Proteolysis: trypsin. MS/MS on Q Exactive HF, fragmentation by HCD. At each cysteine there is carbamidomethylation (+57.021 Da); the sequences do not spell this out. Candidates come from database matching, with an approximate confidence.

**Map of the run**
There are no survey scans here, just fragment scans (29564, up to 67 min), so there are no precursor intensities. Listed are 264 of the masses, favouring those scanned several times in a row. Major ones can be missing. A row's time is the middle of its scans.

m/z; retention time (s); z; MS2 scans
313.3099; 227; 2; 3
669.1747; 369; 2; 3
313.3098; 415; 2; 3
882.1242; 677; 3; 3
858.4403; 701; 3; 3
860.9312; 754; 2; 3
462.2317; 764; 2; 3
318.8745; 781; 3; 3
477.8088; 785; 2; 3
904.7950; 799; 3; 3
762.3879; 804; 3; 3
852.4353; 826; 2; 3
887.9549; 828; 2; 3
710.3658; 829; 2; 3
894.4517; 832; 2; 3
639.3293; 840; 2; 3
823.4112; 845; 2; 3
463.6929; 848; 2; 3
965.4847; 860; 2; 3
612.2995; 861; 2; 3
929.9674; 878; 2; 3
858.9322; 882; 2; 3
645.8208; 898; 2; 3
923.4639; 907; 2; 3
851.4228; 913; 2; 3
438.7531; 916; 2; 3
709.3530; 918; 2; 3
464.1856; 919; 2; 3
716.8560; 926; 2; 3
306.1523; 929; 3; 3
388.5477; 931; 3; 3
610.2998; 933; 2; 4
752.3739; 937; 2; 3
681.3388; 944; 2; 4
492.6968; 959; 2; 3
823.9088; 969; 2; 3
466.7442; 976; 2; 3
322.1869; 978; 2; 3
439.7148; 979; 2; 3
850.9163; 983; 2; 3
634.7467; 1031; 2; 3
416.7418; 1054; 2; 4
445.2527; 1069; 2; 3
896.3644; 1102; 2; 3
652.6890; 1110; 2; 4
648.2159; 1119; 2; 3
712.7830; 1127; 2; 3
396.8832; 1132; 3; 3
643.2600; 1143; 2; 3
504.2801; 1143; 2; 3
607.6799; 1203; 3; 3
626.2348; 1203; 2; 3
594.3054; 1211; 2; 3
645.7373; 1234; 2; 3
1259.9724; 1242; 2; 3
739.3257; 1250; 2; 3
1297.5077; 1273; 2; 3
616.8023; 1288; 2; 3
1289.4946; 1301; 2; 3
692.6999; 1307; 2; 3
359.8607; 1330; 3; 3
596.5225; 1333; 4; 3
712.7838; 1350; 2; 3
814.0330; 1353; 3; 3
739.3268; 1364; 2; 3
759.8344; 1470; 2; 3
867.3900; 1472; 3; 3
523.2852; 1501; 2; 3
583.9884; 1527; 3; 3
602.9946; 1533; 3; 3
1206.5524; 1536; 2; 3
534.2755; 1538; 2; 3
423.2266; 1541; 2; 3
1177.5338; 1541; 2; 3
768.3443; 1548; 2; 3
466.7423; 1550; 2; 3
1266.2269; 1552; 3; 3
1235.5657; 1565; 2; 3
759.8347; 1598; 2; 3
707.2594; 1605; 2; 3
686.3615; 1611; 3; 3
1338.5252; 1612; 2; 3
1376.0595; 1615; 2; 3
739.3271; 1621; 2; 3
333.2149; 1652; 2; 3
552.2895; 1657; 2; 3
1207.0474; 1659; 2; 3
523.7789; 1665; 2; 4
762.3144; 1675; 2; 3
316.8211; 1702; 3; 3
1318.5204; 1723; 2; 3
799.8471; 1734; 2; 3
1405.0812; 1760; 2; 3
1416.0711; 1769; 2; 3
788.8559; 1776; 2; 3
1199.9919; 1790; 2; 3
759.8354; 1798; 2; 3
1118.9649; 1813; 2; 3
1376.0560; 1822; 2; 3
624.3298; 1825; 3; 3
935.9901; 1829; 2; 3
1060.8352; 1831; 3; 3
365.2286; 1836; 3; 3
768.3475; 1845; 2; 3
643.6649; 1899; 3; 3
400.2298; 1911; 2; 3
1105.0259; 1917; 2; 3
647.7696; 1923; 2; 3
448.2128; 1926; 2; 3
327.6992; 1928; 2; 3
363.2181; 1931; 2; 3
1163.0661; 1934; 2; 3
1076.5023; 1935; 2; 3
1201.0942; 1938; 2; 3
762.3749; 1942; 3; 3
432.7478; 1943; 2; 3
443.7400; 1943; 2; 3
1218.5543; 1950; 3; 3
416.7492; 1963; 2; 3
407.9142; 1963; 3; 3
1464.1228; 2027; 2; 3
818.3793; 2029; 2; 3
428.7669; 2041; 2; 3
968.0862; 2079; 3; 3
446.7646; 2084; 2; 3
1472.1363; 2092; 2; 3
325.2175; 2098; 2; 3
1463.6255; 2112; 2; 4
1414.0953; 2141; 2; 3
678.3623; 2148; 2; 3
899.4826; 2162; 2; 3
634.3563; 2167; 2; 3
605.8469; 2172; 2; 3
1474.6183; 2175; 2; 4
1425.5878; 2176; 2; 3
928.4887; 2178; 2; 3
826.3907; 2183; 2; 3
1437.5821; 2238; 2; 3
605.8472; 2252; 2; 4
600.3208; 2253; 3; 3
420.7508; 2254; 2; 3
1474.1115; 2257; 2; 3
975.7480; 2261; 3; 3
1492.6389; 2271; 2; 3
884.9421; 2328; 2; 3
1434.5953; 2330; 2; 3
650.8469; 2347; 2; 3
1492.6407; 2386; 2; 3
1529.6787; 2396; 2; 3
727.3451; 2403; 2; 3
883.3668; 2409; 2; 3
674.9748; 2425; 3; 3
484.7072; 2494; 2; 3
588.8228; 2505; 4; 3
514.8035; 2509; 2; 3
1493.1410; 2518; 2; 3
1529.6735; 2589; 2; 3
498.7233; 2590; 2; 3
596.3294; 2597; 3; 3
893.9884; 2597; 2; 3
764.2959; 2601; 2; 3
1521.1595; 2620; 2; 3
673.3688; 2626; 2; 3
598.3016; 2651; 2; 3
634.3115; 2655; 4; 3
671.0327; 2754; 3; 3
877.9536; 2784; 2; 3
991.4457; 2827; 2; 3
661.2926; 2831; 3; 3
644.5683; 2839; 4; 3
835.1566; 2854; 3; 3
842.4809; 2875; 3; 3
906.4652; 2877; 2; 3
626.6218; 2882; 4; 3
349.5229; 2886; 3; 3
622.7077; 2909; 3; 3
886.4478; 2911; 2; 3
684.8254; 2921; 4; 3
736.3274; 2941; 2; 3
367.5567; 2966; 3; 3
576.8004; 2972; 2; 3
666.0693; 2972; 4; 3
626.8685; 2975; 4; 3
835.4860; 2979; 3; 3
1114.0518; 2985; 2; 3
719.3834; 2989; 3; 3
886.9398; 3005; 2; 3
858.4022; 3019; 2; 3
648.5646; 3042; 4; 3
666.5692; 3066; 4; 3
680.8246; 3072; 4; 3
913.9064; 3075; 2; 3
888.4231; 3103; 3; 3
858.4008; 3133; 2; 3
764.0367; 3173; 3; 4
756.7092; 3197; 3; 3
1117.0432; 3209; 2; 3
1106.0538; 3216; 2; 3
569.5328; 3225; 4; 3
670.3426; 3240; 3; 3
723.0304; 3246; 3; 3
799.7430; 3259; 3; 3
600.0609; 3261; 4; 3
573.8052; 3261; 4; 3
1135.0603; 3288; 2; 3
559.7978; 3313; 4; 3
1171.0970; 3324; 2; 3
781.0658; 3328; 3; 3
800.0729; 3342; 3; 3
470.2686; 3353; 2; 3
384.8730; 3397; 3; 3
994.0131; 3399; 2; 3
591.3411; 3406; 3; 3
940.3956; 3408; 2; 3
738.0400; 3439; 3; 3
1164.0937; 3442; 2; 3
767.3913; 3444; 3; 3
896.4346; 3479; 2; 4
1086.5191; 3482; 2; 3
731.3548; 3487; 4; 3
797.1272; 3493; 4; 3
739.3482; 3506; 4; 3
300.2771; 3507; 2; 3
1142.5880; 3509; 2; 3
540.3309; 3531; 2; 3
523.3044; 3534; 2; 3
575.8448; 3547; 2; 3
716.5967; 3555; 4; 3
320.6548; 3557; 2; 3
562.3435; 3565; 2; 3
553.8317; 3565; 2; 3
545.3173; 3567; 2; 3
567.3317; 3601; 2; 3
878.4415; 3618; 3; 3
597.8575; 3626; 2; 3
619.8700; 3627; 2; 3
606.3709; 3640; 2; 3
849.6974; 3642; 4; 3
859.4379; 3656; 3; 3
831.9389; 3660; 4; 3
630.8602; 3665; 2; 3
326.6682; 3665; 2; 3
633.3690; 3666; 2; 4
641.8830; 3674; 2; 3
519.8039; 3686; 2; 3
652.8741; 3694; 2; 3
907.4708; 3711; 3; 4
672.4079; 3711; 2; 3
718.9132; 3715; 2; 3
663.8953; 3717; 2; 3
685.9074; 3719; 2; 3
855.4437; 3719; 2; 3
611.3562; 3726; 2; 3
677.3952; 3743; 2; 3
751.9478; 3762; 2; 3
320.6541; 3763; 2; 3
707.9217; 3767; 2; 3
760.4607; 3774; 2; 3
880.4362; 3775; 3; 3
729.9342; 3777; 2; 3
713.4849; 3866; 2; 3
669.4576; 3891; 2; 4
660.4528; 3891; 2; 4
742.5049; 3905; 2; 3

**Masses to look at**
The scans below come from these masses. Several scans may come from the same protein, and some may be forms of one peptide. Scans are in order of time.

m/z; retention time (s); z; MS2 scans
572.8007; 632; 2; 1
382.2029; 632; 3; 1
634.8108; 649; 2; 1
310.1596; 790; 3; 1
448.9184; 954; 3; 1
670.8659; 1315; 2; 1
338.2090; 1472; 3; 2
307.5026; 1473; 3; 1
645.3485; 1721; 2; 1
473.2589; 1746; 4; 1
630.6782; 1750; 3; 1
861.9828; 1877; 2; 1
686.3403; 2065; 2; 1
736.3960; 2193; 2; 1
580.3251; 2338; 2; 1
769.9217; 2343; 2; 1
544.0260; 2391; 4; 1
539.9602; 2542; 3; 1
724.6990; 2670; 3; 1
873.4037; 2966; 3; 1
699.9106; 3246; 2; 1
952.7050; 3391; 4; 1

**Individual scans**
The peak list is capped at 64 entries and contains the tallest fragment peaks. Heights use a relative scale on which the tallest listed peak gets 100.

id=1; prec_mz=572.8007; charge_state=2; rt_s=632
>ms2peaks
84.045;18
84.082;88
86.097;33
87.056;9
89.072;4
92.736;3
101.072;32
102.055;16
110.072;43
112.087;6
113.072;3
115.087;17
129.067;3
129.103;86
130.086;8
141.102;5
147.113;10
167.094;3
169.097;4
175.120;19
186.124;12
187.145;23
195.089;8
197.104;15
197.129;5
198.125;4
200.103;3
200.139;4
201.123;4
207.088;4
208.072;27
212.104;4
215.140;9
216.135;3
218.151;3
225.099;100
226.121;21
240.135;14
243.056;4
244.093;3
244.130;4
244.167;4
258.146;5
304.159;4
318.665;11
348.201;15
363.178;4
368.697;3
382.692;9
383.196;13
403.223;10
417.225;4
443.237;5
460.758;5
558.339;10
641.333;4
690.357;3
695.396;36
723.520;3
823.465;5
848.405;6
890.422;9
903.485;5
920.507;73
Ion assignments:
175.120 y1 +R
558.339 y5
695.396 y6 +H
348.201 y6++
920.507 y8 +PQ
460.758 y8++
225.099 b2 +SH
903.485 y8-NH3
207.088 b2-H2O
197.104 a2
363.178 HPQ internal
84.045 imm. Q-NH3
86.097 imm. L/I
101.072 imm. Q
110.072 imm. H
112.087 imm. R-NH3
Peptide: SHPQHALAQR (prob. 98%)

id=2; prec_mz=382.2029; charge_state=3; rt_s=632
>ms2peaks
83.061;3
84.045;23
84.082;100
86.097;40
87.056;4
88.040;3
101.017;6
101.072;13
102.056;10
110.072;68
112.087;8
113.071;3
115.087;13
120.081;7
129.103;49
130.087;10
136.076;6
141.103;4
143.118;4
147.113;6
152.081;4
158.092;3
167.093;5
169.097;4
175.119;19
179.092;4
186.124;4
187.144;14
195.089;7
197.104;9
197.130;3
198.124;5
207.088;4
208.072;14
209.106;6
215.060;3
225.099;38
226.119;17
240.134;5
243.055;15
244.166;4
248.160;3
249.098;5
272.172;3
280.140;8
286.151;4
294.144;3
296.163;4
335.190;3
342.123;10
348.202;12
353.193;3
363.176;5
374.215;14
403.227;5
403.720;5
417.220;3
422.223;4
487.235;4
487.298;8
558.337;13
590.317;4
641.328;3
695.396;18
Same neutral mass as scan 1, in a different charge state and at about the same time. Recurring here: scan 1's b2, y1, y5, y6 and y6++.
Ion assignments:
175.119 y1 +R
374.215 y3 +AQ
487.298 y4 +L
558.337 y5 +A
695.396 y6 +H
348.202 y6++
353.193 y9+++ +HPQ
225.099 b2 +SH
158.092 y1-NH3
286.151 y2-NH3
403.720 y7-NH3++
207.088 b2-H2O
197.104 a2
363.176 HPQ internal
84.045 imm. Q-NH3
86.097 imm. L/I
101.072 imm. Q
110.072 imm. H
112.087 imm. R-NH3
Peptide: SHPQHALAQR (prob. 99%)

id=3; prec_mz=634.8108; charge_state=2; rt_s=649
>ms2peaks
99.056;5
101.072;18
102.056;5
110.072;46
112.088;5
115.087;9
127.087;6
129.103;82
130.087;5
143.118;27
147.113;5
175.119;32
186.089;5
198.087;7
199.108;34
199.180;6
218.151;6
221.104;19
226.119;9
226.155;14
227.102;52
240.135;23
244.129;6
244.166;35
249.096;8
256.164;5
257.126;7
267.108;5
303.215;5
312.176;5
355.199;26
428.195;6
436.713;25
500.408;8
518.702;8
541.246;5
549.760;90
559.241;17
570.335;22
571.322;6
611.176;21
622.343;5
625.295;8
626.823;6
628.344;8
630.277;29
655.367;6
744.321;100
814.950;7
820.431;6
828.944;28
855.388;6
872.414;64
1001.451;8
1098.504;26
Ion assignments:
175.119 y1 +R
312.176 y2 +H
559.241 y4 +SC
630.277 y5 +A
744.321 y6 +N
872.414 y7 +K
436.713 y7++
1001.451 y8 +E
1098.504 y9 +P
549.760 y9++
855.388 y7-NH3
428.195 y7-NH3++
541.246 y9-NH3++
143.118 a2
186.089 NA internal
199.108 PE-CO internal
227.102 PE internal
355.199 PEK internal
102.056 imm. E
110.072 imm. H
112.088 imm. R-NH3
Peptide: GIPEKNASCHR (prob. 99%)

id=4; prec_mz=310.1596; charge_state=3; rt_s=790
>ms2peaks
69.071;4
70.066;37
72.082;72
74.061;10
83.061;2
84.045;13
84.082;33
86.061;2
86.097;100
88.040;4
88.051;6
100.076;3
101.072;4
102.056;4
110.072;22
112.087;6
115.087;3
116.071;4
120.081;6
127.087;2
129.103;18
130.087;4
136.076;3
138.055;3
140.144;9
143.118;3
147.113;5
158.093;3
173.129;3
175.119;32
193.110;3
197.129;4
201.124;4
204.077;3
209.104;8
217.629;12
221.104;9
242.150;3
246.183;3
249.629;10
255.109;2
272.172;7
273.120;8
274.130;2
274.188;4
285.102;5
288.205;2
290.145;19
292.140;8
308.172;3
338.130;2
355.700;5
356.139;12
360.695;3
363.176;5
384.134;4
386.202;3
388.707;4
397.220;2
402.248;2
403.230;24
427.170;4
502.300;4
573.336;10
Ion assignments:
147.113 y1 +K
74.061 y1++
573.336 y5
360.695 y6++ +M[Oxidation]
209.104 b2 +HA
356.139 b3 +M[Oxidation]
292.140 b5++ +NI
129.103 y1-H2O
130.087 y1-NH3
338.130 b3-H2O
84.045 imm. Q-NH3
84.082 imm. K-NH3
86.097 imm. L/I
101.072 imm. Q
110.072 imm. H
Peptide: HAM[Oxidation]NIAQK (prob. 75%)

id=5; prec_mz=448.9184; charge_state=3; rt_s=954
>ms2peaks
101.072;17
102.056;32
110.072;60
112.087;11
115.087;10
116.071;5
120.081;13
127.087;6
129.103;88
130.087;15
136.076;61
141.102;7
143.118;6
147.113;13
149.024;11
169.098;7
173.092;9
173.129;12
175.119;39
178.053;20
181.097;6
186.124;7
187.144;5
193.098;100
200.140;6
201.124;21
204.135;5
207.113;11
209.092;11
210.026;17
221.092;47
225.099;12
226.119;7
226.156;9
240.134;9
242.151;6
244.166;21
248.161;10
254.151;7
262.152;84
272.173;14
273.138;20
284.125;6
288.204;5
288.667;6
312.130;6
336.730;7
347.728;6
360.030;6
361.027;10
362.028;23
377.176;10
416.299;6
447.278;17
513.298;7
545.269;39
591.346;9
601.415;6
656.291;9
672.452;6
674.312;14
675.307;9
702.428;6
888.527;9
Ion assignments:
147.113 y1 +K
416.299 y3 +LR
601.415 y5 +GK
672.452 y6 +A
336.730 y6++
888.527 y8 +SE
513.298 y9++ +H
591.346 y11++ +GV
221.092 b2 +YG
129.103 y1-H2O
130.087 y1-NH3
200.140 y3-NH3++
193.098 a2
102.056 imm. E
110.072 imm. H
112.087 imm. R-NH3
136.076 imm. Y
Peptide: YGVHSEAGKLRK (prob. 99%)

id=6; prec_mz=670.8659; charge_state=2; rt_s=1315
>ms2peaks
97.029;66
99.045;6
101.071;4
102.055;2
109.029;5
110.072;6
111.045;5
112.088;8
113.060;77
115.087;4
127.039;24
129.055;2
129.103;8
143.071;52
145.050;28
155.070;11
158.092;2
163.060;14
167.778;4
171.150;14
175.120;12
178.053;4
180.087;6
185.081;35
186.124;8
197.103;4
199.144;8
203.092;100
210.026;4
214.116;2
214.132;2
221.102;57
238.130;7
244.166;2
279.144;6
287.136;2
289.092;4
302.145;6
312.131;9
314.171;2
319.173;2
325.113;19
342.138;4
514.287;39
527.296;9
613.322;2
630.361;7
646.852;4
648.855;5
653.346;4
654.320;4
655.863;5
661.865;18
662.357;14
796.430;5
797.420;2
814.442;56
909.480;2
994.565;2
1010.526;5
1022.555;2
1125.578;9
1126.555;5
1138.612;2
Ion assignments:
175.120 y1 +R
319.173 y3 +GS
630.361 y6 +PTL
814.442 y8 +PS
514.287 y10++ +GR
199.144 b2 +VV
314.171 b3 +D
527.296 b5 +GR
909.480 b9
1022.555 b10 +L
158.092 y1-NH3
302.145 y3-NH3
796.430 y8-H2O
797.420 y8-NH3
1125.578 y11-NH3
171.150 a2
994.565 a10
661.865 prec-H2O++
662.357 prec-NH3++
112.088 imm. R-NH3
Peptide: VVDGRPSPTLGSR (prob. 99%)

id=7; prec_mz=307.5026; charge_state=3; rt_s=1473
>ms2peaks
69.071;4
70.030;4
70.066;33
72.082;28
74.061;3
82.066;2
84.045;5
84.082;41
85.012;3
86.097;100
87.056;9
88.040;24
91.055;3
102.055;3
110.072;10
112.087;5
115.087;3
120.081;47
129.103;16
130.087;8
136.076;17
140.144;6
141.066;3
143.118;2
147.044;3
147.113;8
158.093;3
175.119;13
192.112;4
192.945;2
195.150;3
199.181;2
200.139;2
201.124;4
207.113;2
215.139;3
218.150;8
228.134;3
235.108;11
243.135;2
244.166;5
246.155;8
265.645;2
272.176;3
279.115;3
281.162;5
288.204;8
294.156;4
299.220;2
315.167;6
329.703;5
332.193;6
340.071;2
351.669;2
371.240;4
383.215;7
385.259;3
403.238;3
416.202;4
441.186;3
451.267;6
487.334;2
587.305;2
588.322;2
Ion assignments:
147.113 y1 +K
74.061 y1++
218.150 y2 +A
332.193 y3 +N
329.703 y6++ +RGL
403.238 y7++ +F
129.103 y1-H2O
130.087 y1-NH3
200.139 y2-H2O
201.124 y2-NH3
315.167 y3-NH3
88.040 a1
235.108 a2
228.134 LN internal
84.082 imm. K-NH3
86.097 imm. L/I
87.056 imm. N
112.087 imm. R-NH3
120.081 imm. F
Peptide: DFRGLNAK (prob. 99%)

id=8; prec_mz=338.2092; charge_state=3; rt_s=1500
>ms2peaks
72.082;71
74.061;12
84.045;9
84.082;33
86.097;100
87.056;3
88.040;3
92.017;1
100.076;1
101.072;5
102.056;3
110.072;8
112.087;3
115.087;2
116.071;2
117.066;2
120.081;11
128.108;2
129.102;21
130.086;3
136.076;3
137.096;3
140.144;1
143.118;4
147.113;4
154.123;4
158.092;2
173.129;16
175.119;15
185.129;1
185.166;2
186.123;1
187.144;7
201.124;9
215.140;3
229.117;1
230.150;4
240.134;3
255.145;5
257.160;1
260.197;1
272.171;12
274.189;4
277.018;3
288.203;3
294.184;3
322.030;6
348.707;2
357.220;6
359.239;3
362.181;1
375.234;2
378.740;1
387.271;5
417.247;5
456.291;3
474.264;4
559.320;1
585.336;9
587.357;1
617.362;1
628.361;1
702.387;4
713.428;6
Ion assignments:
175.119 y1 +R
272.171 y2 +P
456.291 y4 +AI
585.336 y5 +E
713.428 y6 +K
357.220 y6++
201.124 b2 +VT
628.361 b6
158.092 y1-NH3
255.145 y2-NH3
348.707 y6-NH3++
173.129 a2
185.129 AI internal
72.082 imm. V
74.061 imm. T
84.045 imm. E-H2O
84.082 imm. K-NH3
86.097 imm. L/I
102.056 imm. E
112.087 imm. R-NH3
Peptide: VTVKEAIPR (prob. 99%)

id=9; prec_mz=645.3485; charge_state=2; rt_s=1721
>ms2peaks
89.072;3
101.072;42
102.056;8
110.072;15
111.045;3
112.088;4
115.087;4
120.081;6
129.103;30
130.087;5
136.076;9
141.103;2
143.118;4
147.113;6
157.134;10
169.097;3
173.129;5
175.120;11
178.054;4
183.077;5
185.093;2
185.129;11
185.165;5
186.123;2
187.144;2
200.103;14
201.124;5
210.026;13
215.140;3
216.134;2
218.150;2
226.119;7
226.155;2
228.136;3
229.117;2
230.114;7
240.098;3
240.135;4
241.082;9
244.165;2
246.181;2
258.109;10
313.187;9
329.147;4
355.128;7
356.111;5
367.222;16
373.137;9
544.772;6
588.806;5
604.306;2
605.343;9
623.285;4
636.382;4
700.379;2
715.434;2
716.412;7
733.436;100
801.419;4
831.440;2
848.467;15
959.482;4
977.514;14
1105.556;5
Ion assignments:
147.113 y1 +K
246.181 y2 +V
636.382 y5 +SFR
733.436 y6 +P
367.222 y6++
848.467 y7 +D
977.514 y8 +E
1105.556 y9 +Q
588.806 y10++ +A
185.129 b2 +LA
313.187 b3 +Q
129.103 y1-H2O
130.087 y1-NH3
715.434 y6-H2O
716.412 y6-NH3
831.440 y7-NH3
544.772 y9-NH3++
157.134 a2
185.093 PS internal
200.103 AQ internal
230.114 QE-CO internal
240.098 QE-H2O internal
258.109 QE internal
329.147 AQE internal
355.128 QED-H2O internal
373.137 QED internal
101.072 imm. Q
102.056 imm. E
112.088 imm. R-NH3
120.081 imm. F
Peptide: LAQEDPSFRVK (prob. 99%)

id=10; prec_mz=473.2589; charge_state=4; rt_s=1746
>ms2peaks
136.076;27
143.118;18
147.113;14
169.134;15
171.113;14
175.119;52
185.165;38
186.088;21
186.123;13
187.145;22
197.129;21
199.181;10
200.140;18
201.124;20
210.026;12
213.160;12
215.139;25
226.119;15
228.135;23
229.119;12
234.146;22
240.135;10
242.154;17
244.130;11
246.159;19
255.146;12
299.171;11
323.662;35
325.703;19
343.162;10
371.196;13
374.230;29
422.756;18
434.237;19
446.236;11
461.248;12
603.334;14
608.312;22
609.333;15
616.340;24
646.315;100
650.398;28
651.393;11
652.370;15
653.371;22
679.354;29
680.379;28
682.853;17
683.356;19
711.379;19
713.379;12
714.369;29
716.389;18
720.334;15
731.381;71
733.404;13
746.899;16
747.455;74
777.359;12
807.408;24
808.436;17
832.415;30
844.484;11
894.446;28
Ion assignments:
175.119 y1 +R
246.159 y2 +A
461.248 y4 +NT
608.312 y5 +F
679.354 y6 +A
807.408 y7 +Q
894.446 y8 +S
682.853 y12++
746.899 y13++ +K
299.171 b3 +IAN
683.356 y12++ iso1
Peptide: IANVKINDKSQAFNTAR (prob. 99%)

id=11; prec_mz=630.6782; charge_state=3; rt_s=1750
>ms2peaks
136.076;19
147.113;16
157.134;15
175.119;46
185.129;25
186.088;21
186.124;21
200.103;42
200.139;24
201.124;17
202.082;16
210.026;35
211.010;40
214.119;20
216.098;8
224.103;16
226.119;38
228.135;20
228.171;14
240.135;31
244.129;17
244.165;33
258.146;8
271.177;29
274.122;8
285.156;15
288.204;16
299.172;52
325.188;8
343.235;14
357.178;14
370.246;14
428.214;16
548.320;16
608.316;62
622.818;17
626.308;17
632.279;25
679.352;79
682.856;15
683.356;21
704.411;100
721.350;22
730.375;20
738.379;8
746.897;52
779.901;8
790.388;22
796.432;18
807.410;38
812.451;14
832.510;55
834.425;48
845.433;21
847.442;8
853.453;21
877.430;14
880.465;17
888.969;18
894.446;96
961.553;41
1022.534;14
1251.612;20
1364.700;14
The same neutral mass as scan 10, at another charge and at about the same time. The peaks in common include scan 10's b3, y1, y5, y6, y7, y8, y12++ and y13++.
Ion assignments:
175.119 y1 +R
608.316 y5
679.352 y6 +A
807.410 y7 +Q
894.446 y8 +S
1022.534 y9 +K
1251.612 y11 +ND
626.308 y11++
1364.700 y12 +I
682.856 y12++
746.897 y13++ +K
796.432 y14++ +V
853.453 y15++ +N
888.969 y16++ +A
185.129 b2 +IA
299.172 b3 +N
790.388 y7-NH3
738.379 y13-NH3++
880.465 y16-NH3++
157.134 a2
271.177 a3
186.088 AN internal
186.124 NV-CO internal
200.103 QA internal
200.139 IN-CO internal
214.119 NV internal
216.098 SQ internal
228.135 IN internal
228.171 VK internal
244.129 DK internal
285.156 ANV internal
683.356 y12++ iso1
Peptide: IANVKINDKSQAFNTAR (prob. 99%)

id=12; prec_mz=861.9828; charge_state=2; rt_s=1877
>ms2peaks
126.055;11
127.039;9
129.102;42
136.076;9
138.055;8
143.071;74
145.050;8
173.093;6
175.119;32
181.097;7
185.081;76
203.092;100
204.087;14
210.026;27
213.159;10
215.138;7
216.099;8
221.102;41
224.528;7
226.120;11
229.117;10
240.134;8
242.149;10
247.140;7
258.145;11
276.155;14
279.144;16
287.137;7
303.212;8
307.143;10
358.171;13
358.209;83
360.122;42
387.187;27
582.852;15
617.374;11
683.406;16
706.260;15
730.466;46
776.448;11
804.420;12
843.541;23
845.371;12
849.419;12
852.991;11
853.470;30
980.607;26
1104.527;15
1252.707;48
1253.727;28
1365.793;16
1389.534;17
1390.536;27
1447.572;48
Ion assignments:
175.119 y1 +R
303.212 y2 +K
617.374 y5 +SQV
730.466 y6 +L
843.541 y7 +L
980.607 y8 +H
1252.707 y11 +GQS
1365.793 y12 +L
683.406 y12++
173.093 b2 +AT
358.171 b4 +GQ
852.991 prec-H2O++
853.470 prec-NH3++
287.137 TGQ internal
Peptide: ATGQLGQSHLLSQVKR (prob. 99%)

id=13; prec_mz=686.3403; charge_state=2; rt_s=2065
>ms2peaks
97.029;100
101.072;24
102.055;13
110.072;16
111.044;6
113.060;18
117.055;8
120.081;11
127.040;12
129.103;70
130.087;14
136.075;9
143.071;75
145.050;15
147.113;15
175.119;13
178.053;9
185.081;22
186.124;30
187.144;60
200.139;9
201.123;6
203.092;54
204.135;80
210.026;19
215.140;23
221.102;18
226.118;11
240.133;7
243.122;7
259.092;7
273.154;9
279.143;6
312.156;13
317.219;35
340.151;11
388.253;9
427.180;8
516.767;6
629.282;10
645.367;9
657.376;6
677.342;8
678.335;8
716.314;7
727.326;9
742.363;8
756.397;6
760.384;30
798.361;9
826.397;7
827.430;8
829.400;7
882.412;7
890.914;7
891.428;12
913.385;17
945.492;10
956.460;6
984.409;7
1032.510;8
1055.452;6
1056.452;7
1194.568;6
Ion assignments:
147.113 y1 +K
204.135 y2 +G
317.219 y3 +L
388.253 y4 +A
645.367 y7 +ADA
760.384 y8 +D
945.492 y10 +GK
516.767 y11++ +S
340.151 b3 +[Gln->pyro-Glu]-QDI
427.180 b4 +S
727.326 b7 +GKD
798.361 b8 +A
913.385 b9 +D
984.409 b10 +A
1055.452 b11 +A
129.103 y1-H2O
130.087 y1-NH3
186.124 y2-H2O
742.363 y8-H2O
312.156 a3
677.342 prec-H2O++
273.154 SGK internal
101.072 imm. Q
1056.452 b11 iso1
Peptide: [Gln->pyro-Glu]-QDISGKDADAALGK (prob. 99%)

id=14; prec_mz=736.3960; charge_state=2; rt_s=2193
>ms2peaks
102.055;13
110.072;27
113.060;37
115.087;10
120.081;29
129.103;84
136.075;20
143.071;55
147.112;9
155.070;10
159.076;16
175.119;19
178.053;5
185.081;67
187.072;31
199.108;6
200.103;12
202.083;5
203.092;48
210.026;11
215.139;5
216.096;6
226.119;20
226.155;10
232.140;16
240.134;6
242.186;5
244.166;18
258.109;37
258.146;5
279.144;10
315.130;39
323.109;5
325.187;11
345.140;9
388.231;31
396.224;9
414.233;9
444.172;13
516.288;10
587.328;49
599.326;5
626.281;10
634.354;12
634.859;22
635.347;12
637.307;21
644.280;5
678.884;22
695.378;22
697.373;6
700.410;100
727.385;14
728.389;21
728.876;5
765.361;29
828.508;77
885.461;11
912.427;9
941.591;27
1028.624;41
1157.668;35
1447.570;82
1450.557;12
Ion assignments:
175.119 y1 +R
232.140 y2 +G
388.231 y4 +GV
516.288 y5 +Q
587.328 y6 +A
700.410 y7 +L
828.508 y8 +K
941.591 y9 +L
1028.624 y10 +S
1157.668 y11 +E
678.884 y13++ +AQ
187.072 b2 +DA
315.130 b3 +Q
444.172 b4 +E
885.461 b8
634.354 y12-H2O++
634.859 y12-NH3++
626.281 b6-H2O
159.076 a2
727.385 prec-H2O++
200.103 AQ internal
242.186 LK internal
258.109 QE internal
345.140 QES internal
102.055 imm. E
Peptide: DAQESLKLAQGVGR (prob. 99%)

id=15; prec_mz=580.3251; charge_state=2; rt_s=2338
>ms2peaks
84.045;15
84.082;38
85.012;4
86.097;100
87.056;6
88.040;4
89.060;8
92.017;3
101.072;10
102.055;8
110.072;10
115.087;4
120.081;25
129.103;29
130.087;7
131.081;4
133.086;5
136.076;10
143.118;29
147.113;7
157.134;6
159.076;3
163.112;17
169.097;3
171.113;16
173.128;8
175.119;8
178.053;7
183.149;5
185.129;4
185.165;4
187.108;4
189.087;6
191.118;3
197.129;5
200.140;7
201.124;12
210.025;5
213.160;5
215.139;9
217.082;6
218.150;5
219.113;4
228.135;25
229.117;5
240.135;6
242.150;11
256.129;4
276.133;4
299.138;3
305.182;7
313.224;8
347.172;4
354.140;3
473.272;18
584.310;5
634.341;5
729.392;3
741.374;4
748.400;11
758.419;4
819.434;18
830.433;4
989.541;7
Ion assignments:
147.113 y1 +K
218.150 y2 +A
305.182 y3 +S
473.272 y5 +PA
748.400 y7 +FQ
819.434 y8 +A
989.541 y10 +GI
171.113 b2 +AV
228.135 b3 +G
129.103 y1-H2O
130.087 y1-NH3
201.124 y2-NH3
584.310 y6-NH3
143.118 a2
200.140 a3
131.081 AS-CO internal
157.134 IA-CO internal
159.076 AS internal
169.097 PA internal
185.129 IA internal
191.118 AF-CO internal
219.113 AF internal
242.150 GIA internal
256.129 PAS internal
276.133 FQ internal
347.172 AFQ internal
84.045 imm. Q-NH3
84.082 imm. K-NH3
86.097 imm. L/I
101.072 imm. Q
120.081 imm. F
Peptide: AVGIAFQPASAK (prob. 99%)

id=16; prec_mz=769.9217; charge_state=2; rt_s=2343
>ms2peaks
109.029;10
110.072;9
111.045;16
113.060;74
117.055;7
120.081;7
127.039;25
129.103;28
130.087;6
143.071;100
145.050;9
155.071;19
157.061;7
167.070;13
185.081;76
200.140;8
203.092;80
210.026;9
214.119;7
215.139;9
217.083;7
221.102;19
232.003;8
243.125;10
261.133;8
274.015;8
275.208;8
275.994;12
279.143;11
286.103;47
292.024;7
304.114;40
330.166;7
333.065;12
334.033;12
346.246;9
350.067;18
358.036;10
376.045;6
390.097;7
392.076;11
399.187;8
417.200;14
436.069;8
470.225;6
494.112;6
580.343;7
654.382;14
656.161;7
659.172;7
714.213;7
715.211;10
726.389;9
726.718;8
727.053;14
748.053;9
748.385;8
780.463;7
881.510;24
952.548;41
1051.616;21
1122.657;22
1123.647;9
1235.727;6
Ion assignments:
275.208 y2 +KK
346.246 y3 +A
580.343 y5 +AY
780.463 y7 +TV
881.510 y8 +T
952.548 y9 +A
1051.616 y10 +V
1122.657 y11 +A
1235.727 y12 +L
304.114 b3 +SSE
417.200 b4 +L
129.103 y1-H2O
130.087 y1-NH3
157.061 b2-H2O
286.103 b3-H2O
399.187 b4-H2O
470.225 b5-H2O
330.166 SEL internal
Peptide: SSELAVATTVAYAKK (prob. 99%)

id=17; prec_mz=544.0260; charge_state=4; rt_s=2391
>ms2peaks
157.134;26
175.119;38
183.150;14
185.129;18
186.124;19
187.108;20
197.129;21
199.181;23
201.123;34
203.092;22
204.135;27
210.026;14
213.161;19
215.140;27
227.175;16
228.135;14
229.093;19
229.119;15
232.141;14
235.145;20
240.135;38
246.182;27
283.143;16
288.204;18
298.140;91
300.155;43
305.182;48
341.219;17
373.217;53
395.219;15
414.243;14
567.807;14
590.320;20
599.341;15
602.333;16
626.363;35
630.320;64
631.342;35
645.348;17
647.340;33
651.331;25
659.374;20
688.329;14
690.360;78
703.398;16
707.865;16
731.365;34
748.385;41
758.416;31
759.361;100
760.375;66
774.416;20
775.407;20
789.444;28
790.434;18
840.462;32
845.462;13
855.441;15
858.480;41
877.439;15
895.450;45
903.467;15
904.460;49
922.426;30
Ion assignments:
204.135 y2 +GK
305.182 y3 +T
647.340 y7
748.385 y8 +T
895.450 y9 +F
707.865 y13++
414.243 b4
630.320 b6 +SE
759.361 b7 +E
922.426 b8 +Y
186.124 y2-H2O
187.108 y2-NH3
731.365 y8-NH3
877.439 y9-H2O
228.135 GAV internal
Peptide: ASRVSEEYVEKFTN[Deamidated]GAVTGK (prob. 80%)

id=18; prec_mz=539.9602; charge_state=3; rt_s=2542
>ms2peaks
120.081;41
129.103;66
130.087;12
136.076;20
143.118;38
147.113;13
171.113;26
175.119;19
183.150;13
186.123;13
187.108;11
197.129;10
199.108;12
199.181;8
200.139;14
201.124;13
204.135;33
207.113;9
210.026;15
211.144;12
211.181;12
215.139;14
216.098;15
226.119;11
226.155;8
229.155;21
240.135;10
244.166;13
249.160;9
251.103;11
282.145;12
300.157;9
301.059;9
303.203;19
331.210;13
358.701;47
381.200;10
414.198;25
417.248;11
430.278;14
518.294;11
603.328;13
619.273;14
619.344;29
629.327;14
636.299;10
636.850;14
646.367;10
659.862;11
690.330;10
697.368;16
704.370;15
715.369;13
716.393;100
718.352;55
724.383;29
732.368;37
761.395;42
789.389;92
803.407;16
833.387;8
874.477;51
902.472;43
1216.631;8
Ion assignments:
147.113 y1 +K
204.135 y2 +G
303.203 y3 +V
417.248 y4 +N
518.294 y5 +T
619.344 y6 +T
716.393 y7 +P
358.701 y7++
659.862 y12++
724.383 y13++ +E
171.113 b2 +AV
300.157 b3 +E
603.328 b5 +FR
718.352 b6 +D
789.389 b7 +A
902.472 b8 +L
129.103 y1-H2O
130.087 y1-NH3
186.123 y2-H2O
187.108 y2-NH3
715.369 y13-H2O++
282.145 b3-H2O
143.118 a2
761.395 a7
874.477 a8
183.150 LP-CO internal
199.108 PT internal
211.144 LP internal
216.098 TN internal
414.198 PTTN internal
120.081 imm. F
Peptide: AVEFRDALPTTNVGK (prob. 99%)

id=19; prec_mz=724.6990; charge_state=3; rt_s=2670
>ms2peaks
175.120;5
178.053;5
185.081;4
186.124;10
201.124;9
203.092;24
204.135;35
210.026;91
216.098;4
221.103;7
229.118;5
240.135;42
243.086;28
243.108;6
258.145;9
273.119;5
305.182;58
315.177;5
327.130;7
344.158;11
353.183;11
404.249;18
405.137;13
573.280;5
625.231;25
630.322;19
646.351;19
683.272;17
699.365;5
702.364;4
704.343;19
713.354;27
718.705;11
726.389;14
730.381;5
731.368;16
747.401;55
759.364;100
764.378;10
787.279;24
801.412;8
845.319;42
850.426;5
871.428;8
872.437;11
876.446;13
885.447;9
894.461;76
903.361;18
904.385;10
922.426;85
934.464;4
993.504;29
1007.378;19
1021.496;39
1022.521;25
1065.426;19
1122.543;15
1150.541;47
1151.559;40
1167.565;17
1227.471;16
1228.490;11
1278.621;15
Ion assignments:
204.135 y2 +GK
305.182 y3 +T
404.249 y4 +V
646.351 y7 +NGA
747.401 y8 +T
894.461 y9 +F
315.177 b3 +ASR
630.322 b6 +VSE
759.364 b7 +E
922.426 b8 +Y
1021.496 b9 +V
1150.541 b10 +E
1278.621 b11 +K
713.354 b12++ +F
934.464 b17++
186.124 y2-H2O
258.145 y6-NH3++
730.381 y8-NH3
871.428 y16-NH3++
704.343 b12-H2O++
731.368 a7
993.504 a9
1122.543 a10
718.705 prec-H2O+++
201.124 VT internal
216.098 TN internal
229.118 VE internal
243.108 NGA internal
273.119 TNG internal
344.158 TNGA internal
Peptide: ASRVSEEYVEKFTNGAVTGK (prob. 99%)

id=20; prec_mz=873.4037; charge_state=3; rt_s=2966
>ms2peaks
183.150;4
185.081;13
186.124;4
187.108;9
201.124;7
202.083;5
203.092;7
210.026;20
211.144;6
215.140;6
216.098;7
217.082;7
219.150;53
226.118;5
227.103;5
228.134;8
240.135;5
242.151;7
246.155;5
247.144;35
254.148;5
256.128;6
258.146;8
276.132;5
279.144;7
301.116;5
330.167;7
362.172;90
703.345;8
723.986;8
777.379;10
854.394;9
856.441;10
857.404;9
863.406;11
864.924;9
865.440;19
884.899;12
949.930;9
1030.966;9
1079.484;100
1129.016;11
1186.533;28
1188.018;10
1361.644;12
Ion assignments:
246.155 y2 +AR
884.899 y16++
1030.966 y18++ +YE
1079.484 y19++ +P
1129.016 y20++ +V
1186.533 y21++ +D
247.144 b2 +FV
362.172 b3 +D
703.345 b6-H2O
219.150 a2
217.082 TD internal
228.134 AVG internal
Peptide: FVDVPYETDEERECAVGVGGYAR (prob. 90%)

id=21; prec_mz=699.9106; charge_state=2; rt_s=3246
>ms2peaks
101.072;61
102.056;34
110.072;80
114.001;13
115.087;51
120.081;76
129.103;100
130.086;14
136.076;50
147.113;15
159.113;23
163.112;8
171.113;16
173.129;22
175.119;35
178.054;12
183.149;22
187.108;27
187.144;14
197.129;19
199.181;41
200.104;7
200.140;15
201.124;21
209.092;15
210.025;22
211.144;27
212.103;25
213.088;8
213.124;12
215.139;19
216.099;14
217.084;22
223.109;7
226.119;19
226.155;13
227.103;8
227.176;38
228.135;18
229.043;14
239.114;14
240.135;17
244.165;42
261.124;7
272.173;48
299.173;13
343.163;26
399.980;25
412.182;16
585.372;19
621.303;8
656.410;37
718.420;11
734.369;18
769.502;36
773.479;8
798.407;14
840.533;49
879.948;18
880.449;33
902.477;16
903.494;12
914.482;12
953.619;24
Ion assignments:
175.119 y1 +R
585.372 y5
656.410 y6 +A
769.502 y7 +I
840.533 y8 +A
953.619 y9 +L
171.113 b2 +VA
299.173 b3 +Q
101.072 imm. Q
Peptide: VAQM[Oxidation]LAIAPSILR (prob. 90%)

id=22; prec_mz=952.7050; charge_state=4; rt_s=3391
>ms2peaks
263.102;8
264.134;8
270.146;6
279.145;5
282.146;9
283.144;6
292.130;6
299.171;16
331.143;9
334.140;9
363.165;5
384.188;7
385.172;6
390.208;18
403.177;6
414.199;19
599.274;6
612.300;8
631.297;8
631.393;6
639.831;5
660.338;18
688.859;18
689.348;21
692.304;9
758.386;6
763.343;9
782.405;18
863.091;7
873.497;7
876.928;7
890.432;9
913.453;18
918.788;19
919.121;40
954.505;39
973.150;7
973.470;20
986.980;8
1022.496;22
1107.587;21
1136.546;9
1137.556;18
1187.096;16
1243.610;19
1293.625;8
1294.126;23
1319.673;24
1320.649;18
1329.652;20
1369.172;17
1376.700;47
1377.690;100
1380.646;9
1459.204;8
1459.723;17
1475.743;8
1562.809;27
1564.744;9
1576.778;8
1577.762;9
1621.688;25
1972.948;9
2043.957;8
Ion assignments:
390.208 y3 +SQR
631.393 y5 +KL
873.497 y7 +NQ
1107.587 y9 +AY
1319.673 y11 +PD
660.338 y11++
1376.700 y12 +G
688.859 y12++
1475.743 y13 +V
1562.809 y14 +S
1972.948 y18
986.980 y18++
2043.957 y19 +A
1022.496 y19++
1136.546 y21++ +EV
1377.690 y26++
918.788 y26+++
1459.204 y27++ +Y
973.150 y27+++
299.171 b3 +NLA
414.199 b4 +D
692.304 b6 +FM
763.343 b7 +A
1293.625 b25++
1320.649 y25-NH3++
1369.172 y26-NH3++
282.146 b3-NH3
263.102 DF internal
264.134 QY-CO internal
270.146 PAT internal
292.130 QY internal
331.143 MAQ internal
334.140 ADF internal
363.165 AQY internal
384.188 PATN internal
612.300 PATNVE internal
919.121 y26+++ iso1
1294.126 b25++ iso1
Peptide: NLADFMAQYPATNVEVAGHTDSVGPDAYNQKLSQR (prob. 99%)

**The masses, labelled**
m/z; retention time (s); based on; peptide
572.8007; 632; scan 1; SHPQHALAQR
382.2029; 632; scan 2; SHPQHALAQR
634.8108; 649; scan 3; GIPEKNASCHR
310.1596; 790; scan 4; HAM[Oxidation]NIAQK (uncertain)
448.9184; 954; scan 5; YGVHSEAGKLRK
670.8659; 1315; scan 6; VVDGRPSPTLGSR
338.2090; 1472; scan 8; VTVKEAIPR
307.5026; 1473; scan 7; DFRGLNAK
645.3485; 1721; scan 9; LAQEDPSFRVK
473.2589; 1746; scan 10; IANVKINDKSQAFNTAR
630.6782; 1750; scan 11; IANVKINDKSQAFNTAR
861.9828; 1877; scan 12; ATGQLGQSHLLSQVKR
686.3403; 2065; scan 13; [Gln->pyro-Glu]-QDISGKDADAALGK
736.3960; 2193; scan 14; DAQESLKLAQGVGR
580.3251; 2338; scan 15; AVGIAFQPASAK
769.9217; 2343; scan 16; SSELAVATTVAYAKK
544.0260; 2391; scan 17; ASRVSEEYVEKFTN[Deamidated]GAVTGK (uncertain)
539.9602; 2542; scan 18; AVEFRDALPTTNVGK
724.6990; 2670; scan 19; ASRVSEEYVEKFTNGAVTGK
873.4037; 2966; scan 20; FVDVPYETDEERECAVGVGGYAR
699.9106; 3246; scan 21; VAQM[Oxidation]LAIAPSILR
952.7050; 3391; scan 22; NLADFMAQYPATNVEVAGHTDSVGPDAYNQKLSQR